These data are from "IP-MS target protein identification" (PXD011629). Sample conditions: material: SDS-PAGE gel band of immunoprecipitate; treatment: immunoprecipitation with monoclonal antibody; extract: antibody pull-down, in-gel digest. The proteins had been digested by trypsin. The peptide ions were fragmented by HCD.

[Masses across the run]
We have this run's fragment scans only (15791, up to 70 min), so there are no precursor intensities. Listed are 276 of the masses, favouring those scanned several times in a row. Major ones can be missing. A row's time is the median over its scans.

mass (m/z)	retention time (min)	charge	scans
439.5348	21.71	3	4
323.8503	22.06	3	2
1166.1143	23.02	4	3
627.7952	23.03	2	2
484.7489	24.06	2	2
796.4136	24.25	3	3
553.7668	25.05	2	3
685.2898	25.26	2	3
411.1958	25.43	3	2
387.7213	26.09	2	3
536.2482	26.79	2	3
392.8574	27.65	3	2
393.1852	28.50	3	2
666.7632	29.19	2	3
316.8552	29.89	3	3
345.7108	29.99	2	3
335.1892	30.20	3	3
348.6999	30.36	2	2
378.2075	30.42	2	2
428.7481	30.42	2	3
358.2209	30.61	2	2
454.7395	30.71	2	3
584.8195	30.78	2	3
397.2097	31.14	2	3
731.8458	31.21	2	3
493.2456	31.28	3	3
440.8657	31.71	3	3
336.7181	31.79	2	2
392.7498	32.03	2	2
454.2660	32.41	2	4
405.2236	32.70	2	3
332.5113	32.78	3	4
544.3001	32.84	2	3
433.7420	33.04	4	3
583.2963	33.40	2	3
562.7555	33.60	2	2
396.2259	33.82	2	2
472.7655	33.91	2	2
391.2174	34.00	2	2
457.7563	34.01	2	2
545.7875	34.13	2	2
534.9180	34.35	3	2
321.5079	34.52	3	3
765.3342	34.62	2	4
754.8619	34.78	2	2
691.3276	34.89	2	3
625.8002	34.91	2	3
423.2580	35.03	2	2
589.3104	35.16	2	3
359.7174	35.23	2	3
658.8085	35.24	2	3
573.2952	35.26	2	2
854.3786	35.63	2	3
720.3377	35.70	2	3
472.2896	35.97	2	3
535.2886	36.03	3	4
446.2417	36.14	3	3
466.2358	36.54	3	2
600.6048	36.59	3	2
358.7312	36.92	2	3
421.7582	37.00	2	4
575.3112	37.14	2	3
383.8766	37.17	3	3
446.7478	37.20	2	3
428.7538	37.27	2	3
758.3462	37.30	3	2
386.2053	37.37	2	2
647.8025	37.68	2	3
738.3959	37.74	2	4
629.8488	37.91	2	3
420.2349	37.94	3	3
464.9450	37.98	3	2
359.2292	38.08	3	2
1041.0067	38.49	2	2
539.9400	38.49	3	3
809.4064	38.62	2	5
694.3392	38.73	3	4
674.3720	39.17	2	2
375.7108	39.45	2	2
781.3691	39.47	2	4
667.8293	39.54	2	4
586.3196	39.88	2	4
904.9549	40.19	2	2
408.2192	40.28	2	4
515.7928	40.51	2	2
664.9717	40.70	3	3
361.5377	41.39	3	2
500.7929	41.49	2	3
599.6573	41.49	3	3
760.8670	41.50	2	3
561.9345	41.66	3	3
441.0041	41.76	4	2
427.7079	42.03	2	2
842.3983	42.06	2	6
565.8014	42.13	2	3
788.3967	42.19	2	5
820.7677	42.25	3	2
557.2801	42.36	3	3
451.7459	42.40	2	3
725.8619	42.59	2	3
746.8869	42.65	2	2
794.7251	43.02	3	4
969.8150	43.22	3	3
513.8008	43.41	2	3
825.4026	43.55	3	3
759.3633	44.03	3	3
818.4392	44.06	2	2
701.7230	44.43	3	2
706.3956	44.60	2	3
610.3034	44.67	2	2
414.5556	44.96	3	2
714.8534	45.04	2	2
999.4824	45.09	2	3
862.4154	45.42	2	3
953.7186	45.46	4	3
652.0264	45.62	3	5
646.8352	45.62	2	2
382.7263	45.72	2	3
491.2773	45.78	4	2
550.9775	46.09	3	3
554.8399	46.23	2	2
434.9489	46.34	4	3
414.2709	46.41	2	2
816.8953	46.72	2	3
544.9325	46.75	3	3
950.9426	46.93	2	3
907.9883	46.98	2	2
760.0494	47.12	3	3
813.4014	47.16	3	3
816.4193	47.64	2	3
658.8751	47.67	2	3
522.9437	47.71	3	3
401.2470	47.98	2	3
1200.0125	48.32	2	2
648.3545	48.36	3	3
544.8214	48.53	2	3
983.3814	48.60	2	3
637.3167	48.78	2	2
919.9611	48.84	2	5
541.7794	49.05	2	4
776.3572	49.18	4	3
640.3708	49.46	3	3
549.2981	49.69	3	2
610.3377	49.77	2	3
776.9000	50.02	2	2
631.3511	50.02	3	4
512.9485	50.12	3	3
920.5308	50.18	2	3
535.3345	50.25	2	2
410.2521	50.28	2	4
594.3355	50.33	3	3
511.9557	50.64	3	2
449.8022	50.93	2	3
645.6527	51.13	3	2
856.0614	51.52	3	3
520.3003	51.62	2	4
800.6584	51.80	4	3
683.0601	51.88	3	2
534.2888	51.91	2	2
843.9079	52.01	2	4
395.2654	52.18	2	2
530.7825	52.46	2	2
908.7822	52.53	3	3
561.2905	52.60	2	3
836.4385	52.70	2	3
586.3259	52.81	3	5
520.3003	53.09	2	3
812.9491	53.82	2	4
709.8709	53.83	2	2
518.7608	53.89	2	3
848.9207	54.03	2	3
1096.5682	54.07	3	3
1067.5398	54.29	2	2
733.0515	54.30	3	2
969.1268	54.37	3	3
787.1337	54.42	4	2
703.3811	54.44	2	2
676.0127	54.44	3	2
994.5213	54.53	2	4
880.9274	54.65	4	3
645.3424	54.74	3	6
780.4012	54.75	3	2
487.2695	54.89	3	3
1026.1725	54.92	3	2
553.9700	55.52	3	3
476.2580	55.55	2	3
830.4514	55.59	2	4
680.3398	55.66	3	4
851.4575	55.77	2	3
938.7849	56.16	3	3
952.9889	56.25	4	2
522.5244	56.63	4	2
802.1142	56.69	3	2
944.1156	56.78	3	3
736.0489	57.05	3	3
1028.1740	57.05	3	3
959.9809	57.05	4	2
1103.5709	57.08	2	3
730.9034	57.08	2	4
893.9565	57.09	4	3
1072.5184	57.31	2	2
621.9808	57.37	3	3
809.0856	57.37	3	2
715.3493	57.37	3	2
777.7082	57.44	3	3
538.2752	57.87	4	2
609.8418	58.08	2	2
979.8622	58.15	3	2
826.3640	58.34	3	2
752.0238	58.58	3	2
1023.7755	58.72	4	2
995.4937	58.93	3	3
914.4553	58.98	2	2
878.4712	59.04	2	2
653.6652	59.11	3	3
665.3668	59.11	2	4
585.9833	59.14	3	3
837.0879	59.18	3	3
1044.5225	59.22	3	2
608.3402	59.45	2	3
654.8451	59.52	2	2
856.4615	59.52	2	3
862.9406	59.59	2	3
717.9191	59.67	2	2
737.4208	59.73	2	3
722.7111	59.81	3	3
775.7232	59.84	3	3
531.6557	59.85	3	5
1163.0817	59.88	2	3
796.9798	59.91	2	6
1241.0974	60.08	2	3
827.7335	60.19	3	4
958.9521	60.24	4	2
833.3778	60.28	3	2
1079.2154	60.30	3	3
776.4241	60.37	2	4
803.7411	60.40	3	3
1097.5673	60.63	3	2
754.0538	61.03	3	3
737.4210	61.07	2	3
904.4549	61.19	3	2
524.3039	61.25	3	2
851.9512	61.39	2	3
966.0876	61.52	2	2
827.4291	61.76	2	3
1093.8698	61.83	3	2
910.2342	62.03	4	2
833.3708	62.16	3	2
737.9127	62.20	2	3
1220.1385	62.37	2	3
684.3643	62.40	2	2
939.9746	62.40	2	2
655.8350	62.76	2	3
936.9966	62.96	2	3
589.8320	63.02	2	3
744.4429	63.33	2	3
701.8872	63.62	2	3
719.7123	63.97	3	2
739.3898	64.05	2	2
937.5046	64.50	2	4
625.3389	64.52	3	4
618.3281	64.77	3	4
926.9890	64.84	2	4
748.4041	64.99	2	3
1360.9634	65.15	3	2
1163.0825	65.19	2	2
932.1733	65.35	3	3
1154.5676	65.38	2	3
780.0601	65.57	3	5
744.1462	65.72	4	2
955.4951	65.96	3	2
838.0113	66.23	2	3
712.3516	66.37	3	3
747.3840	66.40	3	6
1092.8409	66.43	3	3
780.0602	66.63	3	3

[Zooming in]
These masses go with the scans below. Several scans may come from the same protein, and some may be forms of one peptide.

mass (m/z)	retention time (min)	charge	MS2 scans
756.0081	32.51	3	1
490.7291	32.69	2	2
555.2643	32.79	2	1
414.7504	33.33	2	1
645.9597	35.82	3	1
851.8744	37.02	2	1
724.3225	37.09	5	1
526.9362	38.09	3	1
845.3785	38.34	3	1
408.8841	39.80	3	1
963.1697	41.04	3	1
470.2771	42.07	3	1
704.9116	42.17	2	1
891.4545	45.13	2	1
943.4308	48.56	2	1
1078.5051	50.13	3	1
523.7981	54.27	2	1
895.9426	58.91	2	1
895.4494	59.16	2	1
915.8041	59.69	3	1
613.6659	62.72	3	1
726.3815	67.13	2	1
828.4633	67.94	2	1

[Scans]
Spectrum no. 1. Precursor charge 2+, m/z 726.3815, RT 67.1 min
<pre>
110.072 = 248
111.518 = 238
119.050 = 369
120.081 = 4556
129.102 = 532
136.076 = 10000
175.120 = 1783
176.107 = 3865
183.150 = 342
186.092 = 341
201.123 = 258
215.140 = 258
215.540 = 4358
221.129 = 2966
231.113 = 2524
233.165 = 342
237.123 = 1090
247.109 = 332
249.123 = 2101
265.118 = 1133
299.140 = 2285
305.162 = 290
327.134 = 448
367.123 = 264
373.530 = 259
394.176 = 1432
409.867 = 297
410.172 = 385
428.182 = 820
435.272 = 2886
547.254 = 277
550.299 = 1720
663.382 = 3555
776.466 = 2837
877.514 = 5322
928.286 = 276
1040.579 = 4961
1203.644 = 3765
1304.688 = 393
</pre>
Interpretation: FTYYTILDIFR
Estimated confidence: 0.80
Alternatives: FTYYTLLDIFR (0.20)
Mass alone cannot separate the I and L versions.
Fragment matches (first sequence):
175.120	y1
435.272	y3
550.299	y4
663.382	y5
776.466	y6
877.514	y7
1040.579	y8
1203.644	y9
1304.688	y10
249.123	b2
305.162	y2-17
231.113	b2-18
394.176	b3-18
221.129	a2
215.140	int TI
237.123	int TY-28
247.109	int TY-18
265.118	int TY
299.140	int YY-28
327.134	int YY
410.172	int TYY-18
428.182	int TYY
120.081	F immonium
136.076	Y immonium

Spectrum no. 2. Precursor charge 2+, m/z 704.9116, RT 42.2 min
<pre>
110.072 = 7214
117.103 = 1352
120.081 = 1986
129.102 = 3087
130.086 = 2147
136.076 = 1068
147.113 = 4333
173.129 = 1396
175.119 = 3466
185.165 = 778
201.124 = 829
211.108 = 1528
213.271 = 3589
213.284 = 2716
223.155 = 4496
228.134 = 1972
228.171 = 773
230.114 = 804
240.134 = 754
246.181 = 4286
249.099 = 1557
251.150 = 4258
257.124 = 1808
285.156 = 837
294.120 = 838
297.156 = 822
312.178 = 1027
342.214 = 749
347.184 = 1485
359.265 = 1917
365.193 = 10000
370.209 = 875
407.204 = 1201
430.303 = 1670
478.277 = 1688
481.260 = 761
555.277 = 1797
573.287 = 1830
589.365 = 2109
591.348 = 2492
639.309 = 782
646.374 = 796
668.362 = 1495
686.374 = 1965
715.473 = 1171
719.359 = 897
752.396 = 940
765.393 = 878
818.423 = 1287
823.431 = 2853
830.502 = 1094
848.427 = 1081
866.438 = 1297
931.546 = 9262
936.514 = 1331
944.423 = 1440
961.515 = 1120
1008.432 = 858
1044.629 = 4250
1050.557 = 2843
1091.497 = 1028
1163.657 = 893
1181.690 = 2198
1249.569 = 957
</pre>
Interpretation: VQHITDATLAIVK
Estimated confidence: 0.99
Fragment matches:
147.113	y1
246.181	y2
359.265	y3
430.303	y4
715.473	y7
830.502	y8
931.546	y9
1044.629	y10
1181.690	y11
591.348	y11^2
228.134	b2
365.193	b3
478.277	b4
765.393	b7
866.438	b8
1050.557	b10
129.102	y1-18
130.086	y1-17
228.171	y2-18
646.374	y12-18^2
211.108	b2-17
347.184	b3-18
848.427	b8-18
961.515	b9-18
481.260	b9-18^2
223.155	int HI-28
251.150	int HI
110.072	H immonium

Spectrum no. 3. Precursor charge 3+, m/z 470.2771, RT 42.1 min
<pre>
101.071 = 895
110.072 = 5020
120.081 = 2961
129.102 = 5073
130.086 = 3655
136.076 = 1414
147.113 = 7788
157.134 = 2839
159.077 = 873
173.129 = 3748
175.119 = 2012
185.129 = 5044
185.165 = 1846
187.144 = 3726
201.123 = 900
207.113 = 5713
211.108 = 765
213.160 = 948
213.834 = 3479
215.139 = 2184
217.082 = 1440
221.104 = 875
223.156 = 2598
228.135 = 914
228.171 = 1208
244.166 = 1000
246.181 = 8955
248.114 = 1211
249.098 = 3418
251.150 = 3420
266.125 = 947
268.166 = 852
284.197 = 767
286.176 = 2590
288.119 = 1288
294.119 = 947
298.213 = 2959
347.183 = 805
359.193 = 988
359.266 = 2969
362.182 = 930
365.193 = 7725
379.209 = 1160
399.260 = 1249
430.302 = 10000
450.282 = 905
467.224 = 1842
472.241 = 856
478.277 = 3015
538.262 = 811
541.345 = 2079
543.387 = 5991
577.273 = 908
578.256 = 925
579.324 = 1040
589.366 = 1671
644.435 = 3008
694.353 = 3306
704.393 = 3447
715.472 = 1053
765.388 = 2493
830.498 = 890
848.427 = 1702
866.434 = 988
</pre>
Same neutral mass as scan 2, in a different charge state and at about the same time. The peaks in common include scan 2's b7, b8, y1, y2, y3, y4, y7 and y8.
Interpretation: VQHITDATLAIVK
Estimated confidence: 0.99
Fragment matches:
147.113	y1
246.181	y2
359.266	y3
430.302	y4
543.387	y5
644.435	y6
715.472	y7
830.498	y8
228.135	b2
365.193	b3
478.277	b4
579.324	b5
694.353	b6
765.388	b7
866.434	b8
129.102	y1-18
130.086	y1-17
228.171	y2-18
211.108	b2-17
347.183	b3-18
848.427	b8-18
450.282	a4
157.134	int LA-28
185.129	int LA
185.165	int IV-28
187.144	int IT-28
213.160	int IV
215.139	int IT
217.082	int TD
223.156	int HI-28
251.150	int HI
266.125	int QH
268.166	int ATL-18
284.197	int AIV
286.176	int ATL
288.119	int TDA
298.213	int LAI
379.209	int QHI
399.260	int TLAI
467.224	int HITD
101.071	Q immonium
110.072	H immonium

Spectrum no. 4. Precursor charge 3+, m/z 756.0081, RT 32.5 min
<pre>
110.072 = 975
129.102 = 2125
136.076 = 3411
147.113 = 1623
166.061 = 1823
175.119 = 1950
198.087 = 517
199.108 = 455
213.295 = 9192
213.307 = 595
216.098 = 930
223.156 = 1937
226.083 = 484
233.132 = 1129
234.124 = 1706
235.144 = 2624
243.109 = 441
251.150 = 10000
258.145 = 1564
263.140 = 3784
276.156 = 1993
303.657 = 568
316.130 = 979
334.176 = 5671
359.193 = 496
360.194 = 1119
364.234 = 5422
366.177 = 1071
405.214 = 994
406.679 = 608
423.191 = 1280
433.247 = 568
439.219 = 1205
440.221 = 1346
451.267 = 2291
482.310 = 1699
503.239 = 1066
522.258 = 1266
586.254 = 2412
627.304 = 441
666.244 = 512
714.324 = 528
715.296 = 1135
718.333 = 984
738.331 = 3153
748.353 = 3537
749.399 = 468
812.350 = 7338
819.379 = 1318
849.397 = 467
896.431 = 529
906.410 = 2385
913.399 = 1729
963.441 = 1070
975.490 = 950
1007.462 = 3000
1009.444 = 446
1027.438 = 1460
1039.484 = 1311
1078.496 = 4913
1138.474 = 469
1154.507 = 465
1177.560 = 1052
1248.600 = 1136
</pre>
Interpretation: LHISPSNM(ox)TNQNTPEYM(ox)EK
Estimated confidence: 0.99
Fragment matches:
147.113	y1
276.156	y2
423.191	y3
586.254	y4
715.296	y5
812.350	y6
406.679	y6^2
913.399	y7
1027.438	y8
251.150	b2
364.234	b3
451.267	b4
749.399	b7
896.431	b8
129.102	y1-18
258.145	y2-18
359.193	y3-64
522.258	y4-64
748.353	y6-64
849.397	y7-64
963.441	y8-64
1138.474	y9-17
223.156	a2
666.244	int PEYM(ox)E
110.072	H immonium
136.076	Y immonium

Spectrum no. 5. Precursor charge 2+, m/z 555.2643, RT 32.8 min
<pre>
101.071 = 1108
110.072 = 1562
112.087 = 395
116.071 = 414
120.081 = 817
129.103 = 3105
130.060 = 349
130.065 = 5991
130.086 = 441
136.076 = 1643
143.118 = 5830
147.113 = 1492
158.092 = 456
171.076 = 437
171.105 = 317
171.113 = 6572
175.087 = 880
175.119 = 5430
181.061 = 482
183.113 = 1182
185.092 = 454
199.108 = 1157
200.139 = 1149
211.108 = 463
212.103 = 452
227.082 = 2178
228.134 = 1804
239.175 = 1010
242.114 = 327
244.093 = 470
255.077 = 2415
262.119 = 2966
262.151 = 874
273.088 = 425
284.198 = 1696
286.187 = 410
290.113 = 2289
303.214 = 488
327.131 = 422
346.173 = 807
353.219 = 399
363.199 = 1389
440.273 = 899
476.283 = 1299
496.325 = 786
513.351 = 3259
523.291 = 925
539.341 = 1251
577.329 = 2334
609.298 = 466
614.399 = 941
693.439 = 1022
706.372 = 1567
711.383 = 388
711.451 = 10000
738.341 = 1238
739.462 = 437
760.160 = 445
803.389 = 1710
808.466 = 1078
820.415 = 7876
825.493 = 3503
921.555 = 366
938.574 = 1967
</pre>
Interpretation: none found
Some peaks fit a peptide that may have been co-isolated: AVLNPTPIKR/2 at m/z 554.85, with b2 171.113, y1 175.119, b3 284.198, y2 303.214, y4 513.351, y5 614.399, y6 711.451, y7 825.493, y8 938.574

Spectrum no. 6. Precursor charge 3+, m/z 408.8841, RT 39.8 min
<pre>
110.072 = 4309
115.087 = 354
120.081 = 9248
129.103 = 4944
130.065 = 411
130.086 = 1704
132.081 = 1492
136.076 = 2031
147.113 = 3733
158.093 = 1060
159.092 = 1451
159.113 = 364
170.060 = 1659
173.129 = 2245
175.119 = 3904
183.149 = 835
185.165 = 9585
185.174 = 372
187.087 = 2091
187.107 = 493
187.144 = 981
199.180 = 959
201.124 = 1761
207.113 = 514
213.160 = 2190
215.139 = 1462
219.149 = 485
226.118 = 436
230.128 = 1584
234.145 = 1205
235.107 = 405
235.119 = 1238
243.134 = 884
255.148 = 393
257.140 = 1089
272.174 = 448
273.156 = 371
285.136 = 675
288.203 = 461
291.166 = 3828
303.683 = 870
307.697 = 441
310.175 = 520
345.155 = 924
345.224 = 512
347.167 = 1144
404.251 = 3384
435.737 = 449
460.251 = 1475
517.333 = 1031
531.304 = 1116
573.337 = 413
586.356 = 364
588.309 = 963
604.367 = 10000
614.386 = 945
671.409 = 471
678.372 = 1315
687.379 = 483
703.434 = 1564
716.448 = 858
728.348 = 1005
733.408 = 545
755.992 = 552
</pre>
Interpretation: no reliable match

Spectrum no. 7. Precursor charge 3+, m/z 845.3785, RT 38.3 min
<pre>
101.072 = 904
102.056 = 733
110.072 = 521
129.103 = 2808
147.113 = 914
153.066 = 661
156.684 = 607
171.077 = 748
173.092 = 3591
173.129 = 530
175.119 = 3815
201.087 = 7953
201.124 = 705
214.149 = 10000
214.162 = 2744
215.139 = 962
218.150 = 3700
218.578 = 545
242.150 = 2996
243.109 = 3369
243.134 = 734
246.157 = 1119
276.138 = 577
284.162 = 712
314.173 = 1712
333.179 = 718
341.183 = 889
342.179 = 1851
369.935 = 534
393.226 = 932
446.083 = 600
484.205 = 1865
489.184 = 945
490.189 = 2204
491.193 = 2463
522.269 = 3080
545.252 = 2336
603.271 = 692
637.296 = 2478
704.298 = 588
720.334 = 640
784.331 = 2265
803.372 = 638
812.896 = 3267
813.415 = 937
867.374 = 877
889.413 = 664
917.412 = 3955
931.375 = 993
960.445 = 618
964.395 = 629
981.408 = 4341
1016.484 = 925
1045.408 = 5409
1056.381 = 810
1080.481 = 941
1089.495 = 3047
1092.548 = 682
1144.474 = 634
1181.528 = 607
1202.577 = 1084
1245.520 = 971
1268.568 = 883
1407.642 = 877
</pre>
Interpretation: AEIQDM(ox)KQELSTVNMM(diox)DEFAR
Estimated confidence: 0.45
Alternatives: AEIQDM(ox)KQELSTVNM(diox)MDEFAR (0.40)
Too few site-determining ions to place the modification firmly.
Fragment matches (first sequence):
175.119	y1
246.157	y2
393.226	y3
522.269	y4
637.296	y5
931.375	y7
1045.408	y8
1144.474	y9
1245.520	y10
201.087	b2
314.173	b3
704.298	b6
960.445	b8
1089.495	b9
545.252	b9^2
1202.577	b10
173.092	a2
101.072	Q immonium
102.056	E immonium

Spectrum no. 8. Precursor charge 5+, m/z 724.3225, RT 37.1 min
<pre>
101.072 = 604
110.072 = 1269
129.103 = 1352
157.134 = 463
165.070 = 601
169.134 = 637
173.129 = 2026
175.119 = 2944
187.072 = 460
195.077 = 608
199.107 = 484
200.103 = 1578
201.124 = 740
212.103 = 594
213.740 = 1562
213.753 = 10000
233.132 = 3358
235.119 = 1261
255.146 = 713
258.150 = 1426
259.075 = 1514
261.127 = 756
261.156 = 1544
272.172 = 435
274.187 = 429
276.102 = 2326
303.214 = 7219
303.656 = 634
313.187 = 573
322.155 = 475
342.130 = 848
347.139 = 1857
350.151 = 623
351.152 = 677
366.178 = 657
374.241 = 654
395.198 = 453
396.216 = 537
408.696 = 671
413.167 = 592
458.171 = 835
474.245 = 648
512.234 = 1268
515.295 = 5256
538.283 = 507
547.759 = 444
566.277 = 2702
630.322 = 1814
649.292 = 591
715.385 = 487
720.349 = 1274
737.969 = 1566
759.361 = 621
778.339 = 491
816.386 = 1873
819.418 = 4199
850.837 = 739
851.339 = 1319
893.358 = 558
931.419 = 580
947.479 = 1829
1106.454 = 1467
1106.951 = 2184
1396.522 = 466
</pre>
Interpretation: M(ox)LPHAPGVQM(ox)QAIPEDAVHEDSGDEDGEDPDKR
Estimated confidence: 0.90
Fragment matches:
175.119	y1
303.214	y2
515.295	y4
258.150	y4^2
630.322	y5
759.361	y6
816.386	y7
408.696	y7^2
931.419	y8
850.837	y15^2
1106.454	y20^2
737.969	y20^3
261.127	b2
566.277	b5
720.349	b7
819.418	b8
947.479	b9
474.245	b9^2
547.759	b10^2
233.132	a2
538.283	a5
187.072	int DA
200.103	int QA
235.119	int PH
276.102	int QM(ox)
313.187	int QAI
342.130	int PED
347.139	int M(ox)QA
366.178	int VHE
413.167	int PEDA
512.234	int PEDAV
649.292	int PEDAVH
101.072	Q immonium
110.072	H immonium
851.339	y15^2+i
1106.951	y20^2+i

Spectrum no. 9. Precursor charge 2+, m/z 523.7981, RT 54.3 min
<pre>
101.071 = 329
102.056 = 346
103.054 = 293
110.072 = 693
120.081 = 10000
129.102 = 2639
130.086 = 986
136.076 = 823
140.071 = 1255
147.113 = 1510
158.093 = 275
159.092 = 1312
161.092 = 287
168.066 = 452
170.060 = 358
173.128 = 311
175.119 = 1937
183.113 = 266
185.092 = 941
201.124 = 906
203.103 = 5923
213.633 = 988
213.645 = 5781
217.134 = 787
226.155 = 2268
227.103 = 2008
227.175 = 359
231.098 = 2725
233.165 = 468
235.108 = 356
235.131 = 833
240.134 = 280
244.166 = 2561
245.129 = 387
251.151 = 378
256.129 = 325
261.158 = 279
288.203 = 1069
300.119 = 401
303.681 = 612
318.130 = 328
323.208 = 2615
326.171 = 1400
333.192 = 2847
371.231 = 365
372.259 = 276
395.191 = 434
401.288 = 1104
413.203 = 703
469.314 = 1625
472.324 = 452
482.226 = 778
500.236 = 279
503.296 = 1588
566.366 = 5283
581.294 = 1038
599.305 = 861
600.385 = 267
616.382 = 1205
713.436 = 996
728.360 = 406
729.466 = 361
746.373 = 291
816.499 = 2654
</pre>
Interpretation: TESLLGLWK
Estimated confidence: 0.99
Fragment matches:
147.113	y1
333.192	y2
503.296	y4
616.382	y5
729.466	y6
816.499	y7
231.098	b2
318.130	b3
129.102	y1-18
130.086	y1-17
300.119	b3-18
413.203	b4-18
203.103	a2
371.231	int SLLG
102.056	E immonium
159.092	W immonium

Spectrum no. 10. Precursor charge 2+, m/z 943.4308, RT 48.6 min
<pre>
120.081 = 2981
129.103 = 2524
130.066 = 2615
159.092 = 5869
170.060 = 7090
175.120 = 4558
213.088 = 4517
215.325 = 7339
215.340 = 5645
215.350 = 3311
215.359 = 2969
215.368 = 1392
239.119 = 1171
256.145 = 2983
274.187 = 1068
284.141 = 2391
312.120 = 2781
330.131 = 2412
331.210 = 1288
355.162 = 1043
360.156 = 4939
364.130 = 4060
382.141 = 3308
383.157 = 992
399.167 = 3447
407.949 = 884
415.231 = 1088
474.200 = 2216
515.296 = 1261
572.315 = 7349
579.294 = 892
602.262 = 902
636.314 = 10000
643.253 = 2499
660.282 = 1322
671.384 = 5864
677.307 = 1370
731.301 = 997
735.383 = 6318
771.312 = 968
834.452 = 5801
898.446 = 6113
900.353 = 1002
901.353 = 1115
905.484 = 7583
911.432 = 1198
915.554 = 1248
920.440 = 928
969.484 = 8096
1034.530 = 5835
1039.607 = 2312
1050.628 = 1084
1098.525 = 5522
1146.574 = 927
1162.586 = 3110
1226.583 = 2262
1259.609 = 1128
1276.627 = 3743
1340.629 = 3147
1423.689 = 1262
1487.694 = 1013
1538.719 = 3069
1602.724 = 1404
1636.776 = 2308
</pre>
Interpretation: WPDFNQEAYVGGTM(ox)VR
Estimated confidence: 0.99
Fragment matches:
175.120	y1
274.187	y2
579.294	y5
636.314	y6
735.383	y7
898.446	y8
969.484	y9
1098.525	y10
1226.583	y11
1340.629	y12
1487.694	y13
1602.724	y14
284.141	b2
399.167	b3
660.282	b5
515.296	y5-64
572.315	y6-64
671.384	y7-64
834.452	y8-64
905.484	y9-64
1034.530	y10-64
1162.586	y11-64
1276.627	y12-64
1538.719	y14-64
643.253	b5-17
771.312	b6-17
900.353	b7-17
256.145	a2
911.432	precursor-64^2
360.156	int PDF
474.200	int PDFN
602.262	int PDFNQ
731.301	int PDFNQE
120.081	F immonium
159.092	W immonium
901.353	b7-17+i

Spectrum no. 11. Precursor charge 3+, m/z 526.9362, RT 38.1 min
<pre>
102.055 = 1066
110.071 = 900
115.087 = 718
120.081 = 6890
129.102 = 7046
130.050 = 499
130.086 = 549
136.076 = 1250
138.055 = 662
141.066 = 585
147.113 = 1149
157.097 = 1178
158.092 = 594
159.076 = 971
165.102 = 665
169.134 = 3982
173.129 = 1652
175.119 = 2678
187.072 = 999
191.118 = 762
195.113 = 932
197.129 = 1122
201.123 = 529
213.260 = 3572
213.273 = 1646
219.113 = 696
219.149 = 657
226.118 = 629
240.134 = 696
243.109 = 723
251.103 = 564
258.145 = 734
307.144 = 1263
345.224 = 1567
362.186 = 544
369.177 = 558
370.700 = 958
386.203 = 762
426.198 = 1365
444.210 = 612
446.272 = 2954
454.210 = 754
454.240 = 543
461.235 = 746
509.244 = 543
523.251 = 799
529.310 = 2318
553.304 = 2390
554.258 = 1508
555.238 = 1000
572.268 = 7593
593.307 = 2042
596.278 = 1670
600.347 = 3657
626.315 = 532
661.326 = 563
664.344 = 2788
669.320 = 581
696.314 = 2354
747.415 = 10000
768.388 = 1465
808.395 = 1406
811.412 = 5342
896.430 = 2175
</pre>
Interpretation: GEKEQPVFAM(ox)TGLR
Estimated confidence: 0.99
Fragment matches:
175.119	y1
345.224	y3
446.272	y4
593.307	y5
664.344	y6
811.412	y7
187.072	b2
444.210	b4
572.268	b5
669.320	b6
768.388	b7
158.092	y1-17
529.310	y5-64
600.347	y6-64
747.415	y7-64
426.198	b4-18
554.258	b5-18
555.238	b5-17
159.076	a2
386.203	int KEQ
102.055	E immonium
120.081	F immonium

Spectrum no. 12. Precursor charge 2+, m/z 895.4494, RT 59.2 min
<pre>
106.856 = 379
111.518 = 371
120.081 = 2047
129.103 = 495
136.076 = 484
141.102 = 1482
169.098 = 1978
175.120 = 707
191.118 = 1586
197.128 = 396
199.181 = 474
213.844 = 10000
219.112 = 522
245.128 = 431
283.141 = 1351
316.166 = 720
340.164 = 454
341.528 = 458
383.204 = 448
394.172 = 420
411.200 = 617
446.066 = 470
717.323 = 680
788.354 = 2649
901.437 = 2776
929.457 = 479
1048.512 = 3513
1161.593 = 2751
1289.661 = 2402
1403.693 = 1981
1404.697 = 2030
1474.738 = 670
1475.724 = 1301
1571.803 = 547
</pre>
Interpretation: AFPANGALFLAYEYSR
Estimated confidence: 0.99
Fragment matches:
175.120	y1
717.323	y5
788.354	y6
901.437	y7
1048.512	y8
1161.593	y9
1289.661	y11
1403.693	y12
1474.738	y13
1571.803	y14
219.112	b2
316.166	b3
245.128	y2-17
191.118	a2
141.102	int PA-28
169.098	int PA
283.141	int PAN
340.164	int PANG
411.200	int PANGA
120.081	F immonium
136.076	Y immonium
1404.697	y12+i

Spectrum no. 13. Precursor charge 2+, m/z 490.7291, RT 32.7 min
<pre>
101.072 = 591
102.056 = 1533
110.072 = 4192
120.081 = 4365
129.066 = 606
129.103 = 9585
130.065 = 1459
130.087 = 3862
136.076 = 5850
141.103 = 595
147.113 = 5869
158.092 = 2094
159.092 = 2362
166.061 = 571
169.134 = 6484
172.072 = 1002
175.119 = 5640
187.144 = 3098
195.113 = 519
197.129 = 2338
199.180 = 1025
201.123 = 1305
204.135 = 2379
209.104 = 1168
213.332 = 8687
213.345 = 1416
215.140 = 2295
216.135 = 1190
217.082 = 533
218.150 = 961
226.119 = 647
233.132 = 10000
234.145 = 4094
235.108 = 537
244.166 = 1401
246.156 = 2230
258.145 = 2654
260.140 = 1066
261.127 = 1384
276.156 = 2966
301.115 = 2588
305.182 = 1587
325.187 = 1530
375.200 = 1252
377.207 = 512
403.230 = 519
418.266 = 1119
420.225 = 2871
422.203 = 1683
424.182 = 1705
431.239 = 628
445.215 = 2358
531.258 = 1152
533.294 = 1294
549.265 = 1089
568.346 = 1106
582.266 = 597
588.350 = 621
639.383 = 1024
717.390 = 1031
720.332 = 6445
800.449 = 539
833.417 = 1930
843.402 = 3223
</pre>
Interpretation: M(ox)LGNEWSK
Estimated confidence: 0.99
Fragment matches:
147.113	y1
234.145	y2
420.225	y3
549.265	y4
720.332	y6
833.417	y7
261.127	b2
129.103	y1-18
130.087	y1-17
216.135	y2-18
531.258	y4-18
197.129	b2-64
233.132	a2
301.115	int GNE
102.056	E immonium
159.092	W immonium

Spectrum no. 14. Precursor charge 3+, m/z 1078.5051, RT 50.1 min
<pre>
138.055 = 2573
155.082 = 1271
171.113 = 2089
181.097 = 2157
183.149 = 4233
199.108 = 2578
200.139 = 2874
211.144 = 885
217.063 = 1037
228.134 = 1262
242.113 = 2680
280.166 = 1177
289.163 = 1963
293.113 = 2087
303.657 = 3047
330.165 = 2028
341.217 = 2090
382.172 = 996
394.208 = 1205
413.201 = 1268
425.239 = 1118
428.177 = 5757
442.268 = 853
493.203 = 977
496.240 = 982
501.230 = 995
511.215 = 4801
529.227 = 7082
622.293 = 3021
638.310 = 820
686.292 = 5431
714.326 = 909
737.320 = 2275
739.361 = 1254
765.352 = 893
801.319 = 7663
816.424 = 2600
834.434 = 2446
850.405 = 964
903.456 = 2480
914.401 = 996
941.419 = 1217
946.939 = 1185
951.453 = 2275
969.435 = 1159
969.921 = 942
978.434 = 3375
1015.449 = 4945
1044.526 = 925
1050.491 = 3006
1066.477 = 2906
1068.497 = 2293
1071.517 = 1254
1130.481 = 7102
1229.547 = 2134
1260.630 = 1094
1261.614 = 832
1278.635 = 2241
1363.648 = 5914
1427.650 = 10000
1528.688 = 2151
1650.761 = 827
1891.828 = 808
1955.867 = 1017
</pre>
Interpretation: QVLTSSFASM(ox)PLPGSGETPTVDTIDSYM(ox)NR
Estimated confidence: 0.99
Fragment matches:
289.163	y2
686.292	y5
801.319	y6
914.401	y7
1015.449	y8
1130.481	y9
1229.547	y10
1427.650	y12
714.326	y12^2
1528.688	y13
1955.867	y18
978.434	y18^2
228.134	b2
341.217	b3
442.268	b4
834.434	b8
1068.497	b10
1278.635	b12
622.293	y5-64
737.320	y6-64
850.405	y7-64
951.453	y8-64
1066.477	y9-64
1363.648	y12-64
1650.761	y15-64
969.435	y18-18^2
969.921	y18-17^2
425.239	b4-17
816.424	b8-18
903.456	b9-18
1050.491	b10-18
1260.630	b12-18
1261.614	b12-17
200.139	a2
155.082	int PG
171.113	int TP-28
181.097	int TP-18
183.149	int PL-28
199.108	int TP
211.144	int PL
242.113	int PGS
330.165	int DTI
413.201	int PTVD
428.177	int PGSGE
529.227	int PGSGET

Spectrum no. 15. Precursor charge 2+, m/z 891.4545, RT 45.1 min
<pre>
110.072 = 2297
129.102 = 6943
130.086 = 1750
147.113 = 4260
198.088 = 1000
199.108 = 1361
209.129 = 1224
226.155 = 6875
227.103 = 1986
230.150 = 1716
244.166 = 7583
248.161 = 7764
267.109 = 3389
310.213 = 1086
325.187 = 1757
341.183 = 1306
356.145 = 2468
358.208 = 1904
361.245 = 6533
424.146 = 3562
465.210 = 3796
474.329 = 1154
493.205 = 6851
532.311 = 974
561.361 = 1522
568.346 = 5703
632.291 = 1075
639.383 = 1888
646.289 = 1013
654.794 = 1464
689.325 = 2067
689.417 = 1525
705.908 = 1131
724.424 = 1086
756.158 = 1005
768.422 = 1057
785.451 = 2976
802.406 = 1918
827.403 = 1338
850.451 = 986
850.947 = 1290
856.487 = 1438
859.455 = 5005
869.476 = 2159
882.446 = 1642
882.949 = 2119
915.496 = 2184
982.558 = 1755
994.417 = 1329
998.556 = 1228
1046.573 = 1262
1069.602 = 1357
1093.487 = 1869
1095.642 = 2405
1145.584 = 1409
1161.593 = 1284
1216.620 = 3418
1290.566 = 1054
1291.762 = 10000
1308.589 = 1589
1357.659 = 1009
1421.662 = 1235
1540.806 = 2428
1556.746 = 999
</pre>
Interpretation: KPTFM(ox)DEEVQSILTK
Estimated confidence: 0.99
Fragment matches:
147.113	y1
248.161	y2
361.245	y3
474.329	y4
561.361	y5
689.417	y6
1046.573	y9
1161.593	y10
1556.746	y13
827.403	y14^2
226.155	b2
994.417	b8
1093.487	b9
1308.589	b11
654.794	b11^2
1421.662	b12
129.102	y1-18
130.086	y1-17
230.150	y2-18
209.129	b2-17
1290.566	b11-18
1357.659	b12-64
859.455	precursor-64^2
882.446	precursor-18^2
882.949	precursor-18^2+i

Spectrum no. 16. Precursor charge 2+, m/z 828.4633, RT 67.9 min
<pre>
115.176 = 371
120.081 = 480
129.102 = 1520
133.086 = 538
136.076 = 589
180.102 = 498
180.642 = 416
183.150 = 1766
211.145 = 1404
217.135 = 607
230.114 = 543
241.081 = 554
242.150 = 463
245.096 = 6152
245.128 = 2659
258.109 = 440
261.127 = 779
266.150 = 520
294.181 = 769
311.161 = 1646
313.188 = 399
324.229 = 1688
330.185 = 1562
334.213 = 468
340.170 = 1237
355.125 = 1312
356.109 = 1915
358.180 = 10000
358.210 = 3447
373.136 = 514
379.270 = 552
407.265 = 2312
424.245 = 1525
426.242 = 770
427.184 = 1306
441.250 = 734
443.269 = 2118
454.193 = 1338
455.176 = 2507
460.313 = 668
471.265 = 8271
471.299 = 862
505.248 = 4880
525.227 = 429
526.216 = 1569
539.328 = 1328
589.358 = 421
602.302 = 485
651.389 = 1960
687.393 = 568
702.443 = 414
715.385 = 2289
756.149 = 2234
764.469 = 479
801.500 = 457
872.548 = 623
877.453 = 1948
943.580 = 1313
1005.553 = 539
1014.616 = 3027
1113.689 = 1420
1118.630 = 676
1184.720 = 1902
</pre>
Interpretation: QEDVAVAAAVLESLLK
Estimated confidence: 0.99
Fragment matches:
460.313	y4
589.358	y5
702.443	y6
801.500	y7
872.548	y8
943.580	y9
1014.616	y10
1113.689	y11
1184.720	y12
258.109	b2
373.136	b3
129.102	y1-18
241.081	b2-17
355.125	b3-18
356.109	b3-17
454.193	b4-18
455.176	b4-17
525.227	b5-18
526.216	b5-17
230.114	a2
242.150	int AVA
313.188	int AVAA

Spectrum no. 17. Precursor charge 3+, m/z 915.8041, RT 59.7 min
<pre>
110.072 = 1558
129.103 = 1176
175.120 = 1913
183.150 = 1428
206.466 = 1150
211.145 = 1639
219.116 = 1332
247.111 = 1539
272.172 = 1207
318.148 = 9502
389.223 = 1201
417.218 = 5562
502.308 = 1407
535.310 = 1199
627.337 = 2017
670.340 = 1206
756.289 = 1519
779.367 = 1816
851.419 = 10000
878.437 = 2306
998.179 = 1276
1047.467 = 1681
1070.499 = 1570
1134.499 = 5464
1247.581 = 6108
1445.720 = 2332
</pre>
Interpretation: GLM(ox)VITGSESPIVVVLSGSM(ox)EPAFHR
Estimated confidence: 0.90
Fragment matches:
175.120	y1
627.337	y5
1047.467	y9
1134.499	y10
1247.581	y11
1445.720	y13
318.148	b3
417.218	b4
1070.499	y10-64
389.223	a4
183.150	int PI-28
211.145	int PI
219.116	int M(ox)V-28
247.111	int M(ox)V
110.072	H immonium

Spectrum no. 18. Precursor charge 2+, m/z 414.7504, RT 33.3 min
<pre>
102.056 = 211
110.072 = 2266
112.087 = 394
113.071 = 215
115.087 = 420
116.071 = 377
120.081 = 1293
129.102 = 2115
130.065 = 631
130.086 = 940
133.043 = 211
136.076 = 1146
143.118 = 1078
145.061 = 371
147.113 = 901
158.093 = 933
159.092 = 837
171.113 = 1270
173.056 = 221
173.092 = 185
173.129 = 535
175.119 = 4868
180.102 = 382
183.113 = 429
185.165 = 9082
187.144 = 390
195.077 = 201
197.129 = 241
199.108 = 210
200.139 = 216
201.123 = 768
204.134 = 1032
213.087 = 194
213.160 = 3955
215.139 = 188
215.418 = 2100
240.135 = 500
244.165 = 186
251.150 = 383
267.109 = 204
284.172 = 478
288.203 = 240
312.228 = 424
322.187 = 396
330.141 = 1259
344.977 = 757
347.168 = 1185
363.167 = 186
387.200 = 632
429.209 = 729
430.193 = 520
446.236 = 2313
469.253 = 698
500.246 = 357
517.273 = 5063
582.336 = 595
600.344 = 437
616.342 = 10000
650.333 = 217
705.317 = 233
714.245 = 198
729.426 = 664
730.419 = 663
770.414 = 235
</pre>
Interpretation: VIVAVGDR
Estimated confidence: 0.99
Fragment matches:
175.119	y1
347.168	y3
446.236	y4
517.273	y5
616.342	y6
729.426	y7
213.160	b2
312.228	b3
158.093	y1-17
330.141	y3-17
429.209	y4-17
500.246	y5-17
185.165	a2
143.118	int VA-28
145.061	int GD-28
171.113	int VA
173.056	int GD
112.087	R-17 immonium

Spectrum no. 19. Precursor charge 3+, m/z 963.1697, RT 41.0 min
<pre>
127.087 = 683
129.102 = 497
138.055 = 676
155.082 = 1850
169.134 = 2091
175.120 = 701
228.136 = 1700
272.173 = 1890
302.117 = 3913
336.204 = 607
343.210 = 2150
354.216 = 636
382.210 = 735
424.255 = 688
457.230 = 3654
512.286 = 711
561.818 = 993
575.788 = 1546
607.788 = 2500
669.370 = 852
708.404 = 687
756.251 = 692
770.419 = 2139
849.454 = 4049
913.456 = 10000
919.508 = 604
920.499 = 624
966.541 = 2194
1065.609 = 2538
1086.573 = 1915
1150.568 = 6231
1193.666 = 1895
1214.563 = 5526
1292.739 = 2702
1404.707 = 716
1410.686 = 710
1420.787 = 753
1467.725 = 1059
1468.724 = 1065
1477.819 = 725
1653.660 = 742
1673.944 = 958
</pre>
Interpretation: KAVQGGGATPVVGAVQGPVPGM(ox)PPM(ox)TQAPR
Estimated confidence: 0.90
Fragment matches:
175.120	y1
272.173	y2
343.210	y3
913.456	y8
457.230	y8^2
1214.563	y11
607.788	y11^2
1410.686	y13
1467.725	y14
669.370	b8
770.419	b9
966.541	b11
1065.609	b12
561.818	b13^2
1193.666	b14
1292.739	b15
1420.787	b16
1477.819	b17
1673.944	b19
1150.568	y11-64
575.788	y11-64^2
849.454	b10-18
127.087	int GP-28
155.082	int GP
228.136	int VQ
302.117	int PGM(ox)
382.210	int VQGP
424.255	int PVVGA
1468.724	y14+i

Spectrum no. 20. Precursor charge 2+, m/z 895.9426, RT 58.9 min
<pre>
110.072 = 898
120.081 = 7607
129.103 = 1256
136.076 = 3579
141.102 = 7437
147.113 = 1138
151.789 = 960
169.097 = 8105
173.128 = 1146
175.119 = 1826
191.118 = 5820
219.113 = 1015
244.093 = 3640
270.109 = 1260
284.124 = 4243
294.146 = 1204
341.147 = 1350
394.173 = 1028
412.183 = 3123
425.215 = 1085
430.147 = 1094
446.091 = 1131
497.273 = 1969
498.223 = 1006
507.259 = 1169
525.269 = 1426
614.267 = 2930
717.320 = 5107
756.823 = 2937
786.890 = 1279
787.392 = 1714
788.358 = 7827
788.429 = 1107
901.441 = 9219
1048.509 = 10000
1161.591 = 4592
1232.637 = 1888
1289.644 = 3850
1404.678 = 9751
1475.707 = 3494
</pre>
Against scan 12, the neutral mass is about 0.99 Da heavier. Shared peaks include that scan's b2, y1, y5, y6, y7, y8, y9 and y11. Shifted by that mass: scan 12's y12 to 1404.678, y13 to 1475.707.
Interpretation: AFPAN(deam)GALFLAYEYSR
Estimated confidence: 0.99
Fragment matches:
175.119	y1
425.215	y3
717.320	y5
788.358	y6
901.441	y7
1048.509	y8
1161.591	y9
1232.637	y10
1289.644	y11
1404.678	y12
1475.707	y13
786.890	y14^2
219.113	b2
191.118	a2
141.102	int PA-28
169.097	int PA
244.093	int AN(deam)G
284.124	int PAN(deam)
341.147	int PAN(deam)G
412.183	int PAN(deam)GA
525.269	int PAN(deam)GAL
120.081	F immonium
136.076	Y immonium
787.392	y14^2+i

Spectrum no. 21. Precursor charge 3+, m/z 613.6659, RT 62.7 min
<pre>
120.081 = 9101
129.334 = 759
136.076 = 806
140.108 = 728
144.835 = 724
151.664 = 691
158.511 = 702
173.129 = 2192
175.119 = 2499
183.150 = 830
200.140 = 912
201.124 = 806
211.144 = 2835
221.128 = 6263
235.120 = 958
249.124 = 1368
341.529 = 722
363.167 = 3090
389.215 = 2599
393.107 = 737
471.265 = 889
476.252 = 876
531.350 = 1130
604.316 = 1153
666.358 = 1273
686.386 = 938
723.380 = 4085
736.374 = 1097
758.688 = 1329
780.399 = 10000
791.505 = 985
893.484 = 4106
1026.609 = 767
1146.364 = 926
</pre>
Interpretation: TFNLPLLM(ox)LGGGGYTIR
Estimated confidence: 0.99
Fragment matches:
175.119	y1
666.358	y6
723.380	y7
780.399	y8
893.484	y9
249.124	b2
363.167	b3
476.252	b4
686.386	b6
221.128	a2
183.150	int LP-28
211.144	int LP
471.265	int PLLM(ox)
120.081	F immonium
136.076	Y immonium

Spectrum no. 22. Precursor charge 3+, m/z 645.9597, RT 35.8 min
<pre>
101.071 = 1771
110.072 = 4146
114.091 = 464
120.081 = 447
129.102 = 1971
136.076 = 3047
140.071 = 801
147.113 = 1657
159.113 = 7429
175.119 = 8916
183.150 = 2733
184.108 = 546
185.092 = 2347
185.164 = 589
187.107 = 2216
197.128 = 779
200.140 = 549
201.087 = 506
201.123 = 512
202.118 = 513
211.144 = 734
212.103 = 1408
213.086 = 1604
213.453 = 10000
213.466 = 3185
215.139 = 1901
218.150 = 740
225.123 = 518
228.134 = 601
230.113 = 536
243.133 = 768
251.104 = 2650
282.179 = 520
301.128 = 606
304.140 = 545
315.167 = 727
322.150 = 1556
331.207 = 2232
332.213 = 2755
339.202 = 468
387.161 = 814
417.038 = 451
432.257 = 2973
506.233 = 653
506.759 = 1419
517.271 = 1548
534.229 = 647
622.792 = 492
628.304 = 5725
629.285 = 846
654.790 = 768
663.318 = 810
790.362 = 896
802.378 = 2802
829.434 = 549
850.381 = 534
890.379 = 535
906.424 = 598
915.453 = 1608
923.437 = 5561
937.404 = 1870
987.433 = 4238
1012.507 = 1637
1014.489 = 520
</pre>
Interpretation: SVQTPDPSHPYGFSNM(ox)R
Estimated confidence: 0.90
Fragment matches:
175.119	y1
322.150	y2
890.379	y7
987.433	y8
654.790	y11^2
187.107	b2
315.167	b3
663.318	y6-64
923.437	y8-64
622.792	y11-64^2
159.113	a2
534.229	int PDPSH
101.071	Q immonium
110.072	H immonium
120.081	F immonium
136.076	Y immonium

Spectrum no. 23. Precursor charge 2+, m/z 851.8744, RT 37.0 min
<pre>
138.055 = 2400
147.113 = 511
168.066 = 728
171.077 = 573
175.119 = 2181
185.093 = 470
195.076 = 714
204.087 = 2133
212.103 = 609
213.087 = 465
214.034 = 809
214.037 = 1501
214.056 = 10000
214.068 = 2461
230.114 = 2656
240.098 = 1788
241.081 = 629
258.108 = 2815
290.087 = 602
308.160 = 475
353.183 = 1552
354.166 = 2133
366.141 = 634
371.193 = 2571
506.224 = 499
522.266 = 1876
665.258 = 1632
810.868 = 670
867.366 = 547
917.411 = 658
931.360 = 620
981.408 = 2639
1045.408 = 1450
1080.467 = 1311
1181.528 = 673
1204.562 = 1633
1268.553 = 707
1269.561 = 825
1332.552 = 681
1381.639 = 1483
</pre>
Interpretation: QELSTVNM(ox)M(ox)DEFAR
Estimated confidence: 0.90
Fragment matches:
175.119	y1
522.266	y4
931.360	y7
1045.408	y8
1332.552	y11
258.108	b2
371.193	b3
867.366	y7-64
981.408	y8-64
1181.528	y10-64
1268.553	y11-64
1381.639	y12-64
240.098	b2-18
241.081	b2-17
353.183	b3-18
354.166	b3-17
230.114	a2
1269.561	y11-64+i

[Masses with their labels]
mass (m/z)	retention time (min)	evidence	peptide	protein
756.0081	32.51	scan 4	LHISPSNM(ox)TNQNTPEYM(ox)EK	HDAC2
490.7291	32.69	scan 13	M(ox)LGNEWSK	HMG20A
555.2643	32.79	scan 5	unlabelled	-
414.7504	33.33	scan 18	VIVAVGDR	NUP210
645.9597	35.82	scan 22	SVQTPDPSHPYGFSNM(ox)R	SLC30A9
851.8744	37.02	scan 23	QELSTVNM(ox)M(ox)DEFAR	GET1
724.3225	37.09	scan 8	M(ox)LPHAPGVQM(ox)QAIPEDAVHEDSGDEDGEDPDKR	HDAC2
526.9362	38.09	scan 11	GEKEQPVFAM(ox)TGLR	AGK
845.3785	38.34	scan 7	AEIQDM(ox)KQELSTVNMM(diox)DEFAR (site uncertain)	GET1
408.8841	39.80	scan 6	unlabelled	-
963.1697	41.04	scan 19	KAVQGGGATPVVGAVQGPVPGM(ox)PPM(ox)TQAPR	SNRPA
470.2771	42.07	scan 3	VQHITDATLAIVK	AGK
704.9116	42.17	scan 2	VQHITDATLAIVK	AGK
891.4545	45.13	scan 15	KPTFM(ox)DEEVQSILTK	MRPS22
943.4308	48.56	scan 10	WPDFNQEAYVGGTM(ox)VR	GALNT2
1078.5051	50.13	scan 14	QVLTSSFASM(ox)PLPGSGETPTVDTIDSYM(ox)NR	HMG20A
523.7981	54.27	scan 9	TESLLGLWK	SLC25A38
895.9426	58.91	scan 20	AFPAN(deam)GALFLAYEYSR	SLC25A15
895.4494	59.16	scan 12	AFPANGALFLAYEYSR	SLC25A15
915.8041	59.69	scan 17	GLM(ox)VITGSESPIVVVLSGSM(ox)EPAFHR	SEC11A
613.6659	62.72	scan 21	TFNLPLLM(ox)LGGGGYTIR	HDAC2
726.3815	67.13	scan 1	FTYYTILDIFR (I or L uncertain)	FAF2
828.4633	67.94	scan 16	QEDVAVAAAVLESLLK	RFT1

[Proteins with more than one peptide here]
- Scans 2, 3 and 11: 2 peptides of Acylglycerol kinase, mitochondrial (AGK, Q53H12, Homo sapiens). These scans cover residues 172-184 and 197-210 of its 422 residues.
- Scans 4, 8 and 21: 3 peptides of Histone deacetylase 2 (HDAC2, Q92769, Homo sapiens). These scans cover residues 291-307, 344-362 and 373-405 of its 488 residues.
- Scans 7 and 23: 2 peptides of Guided entry of tail-anchored proteins factor 1 (GET1, O00258, Homo sapiens). These scans cover residues 51-71 of its 174 residues.
- Scans 13 and 14: 2 peptides of High mobility group protein 20A (HMG20A, Q9NP66, Homo sapiens). These scans cover residues 136-143 and 290-319 of its 347 residues.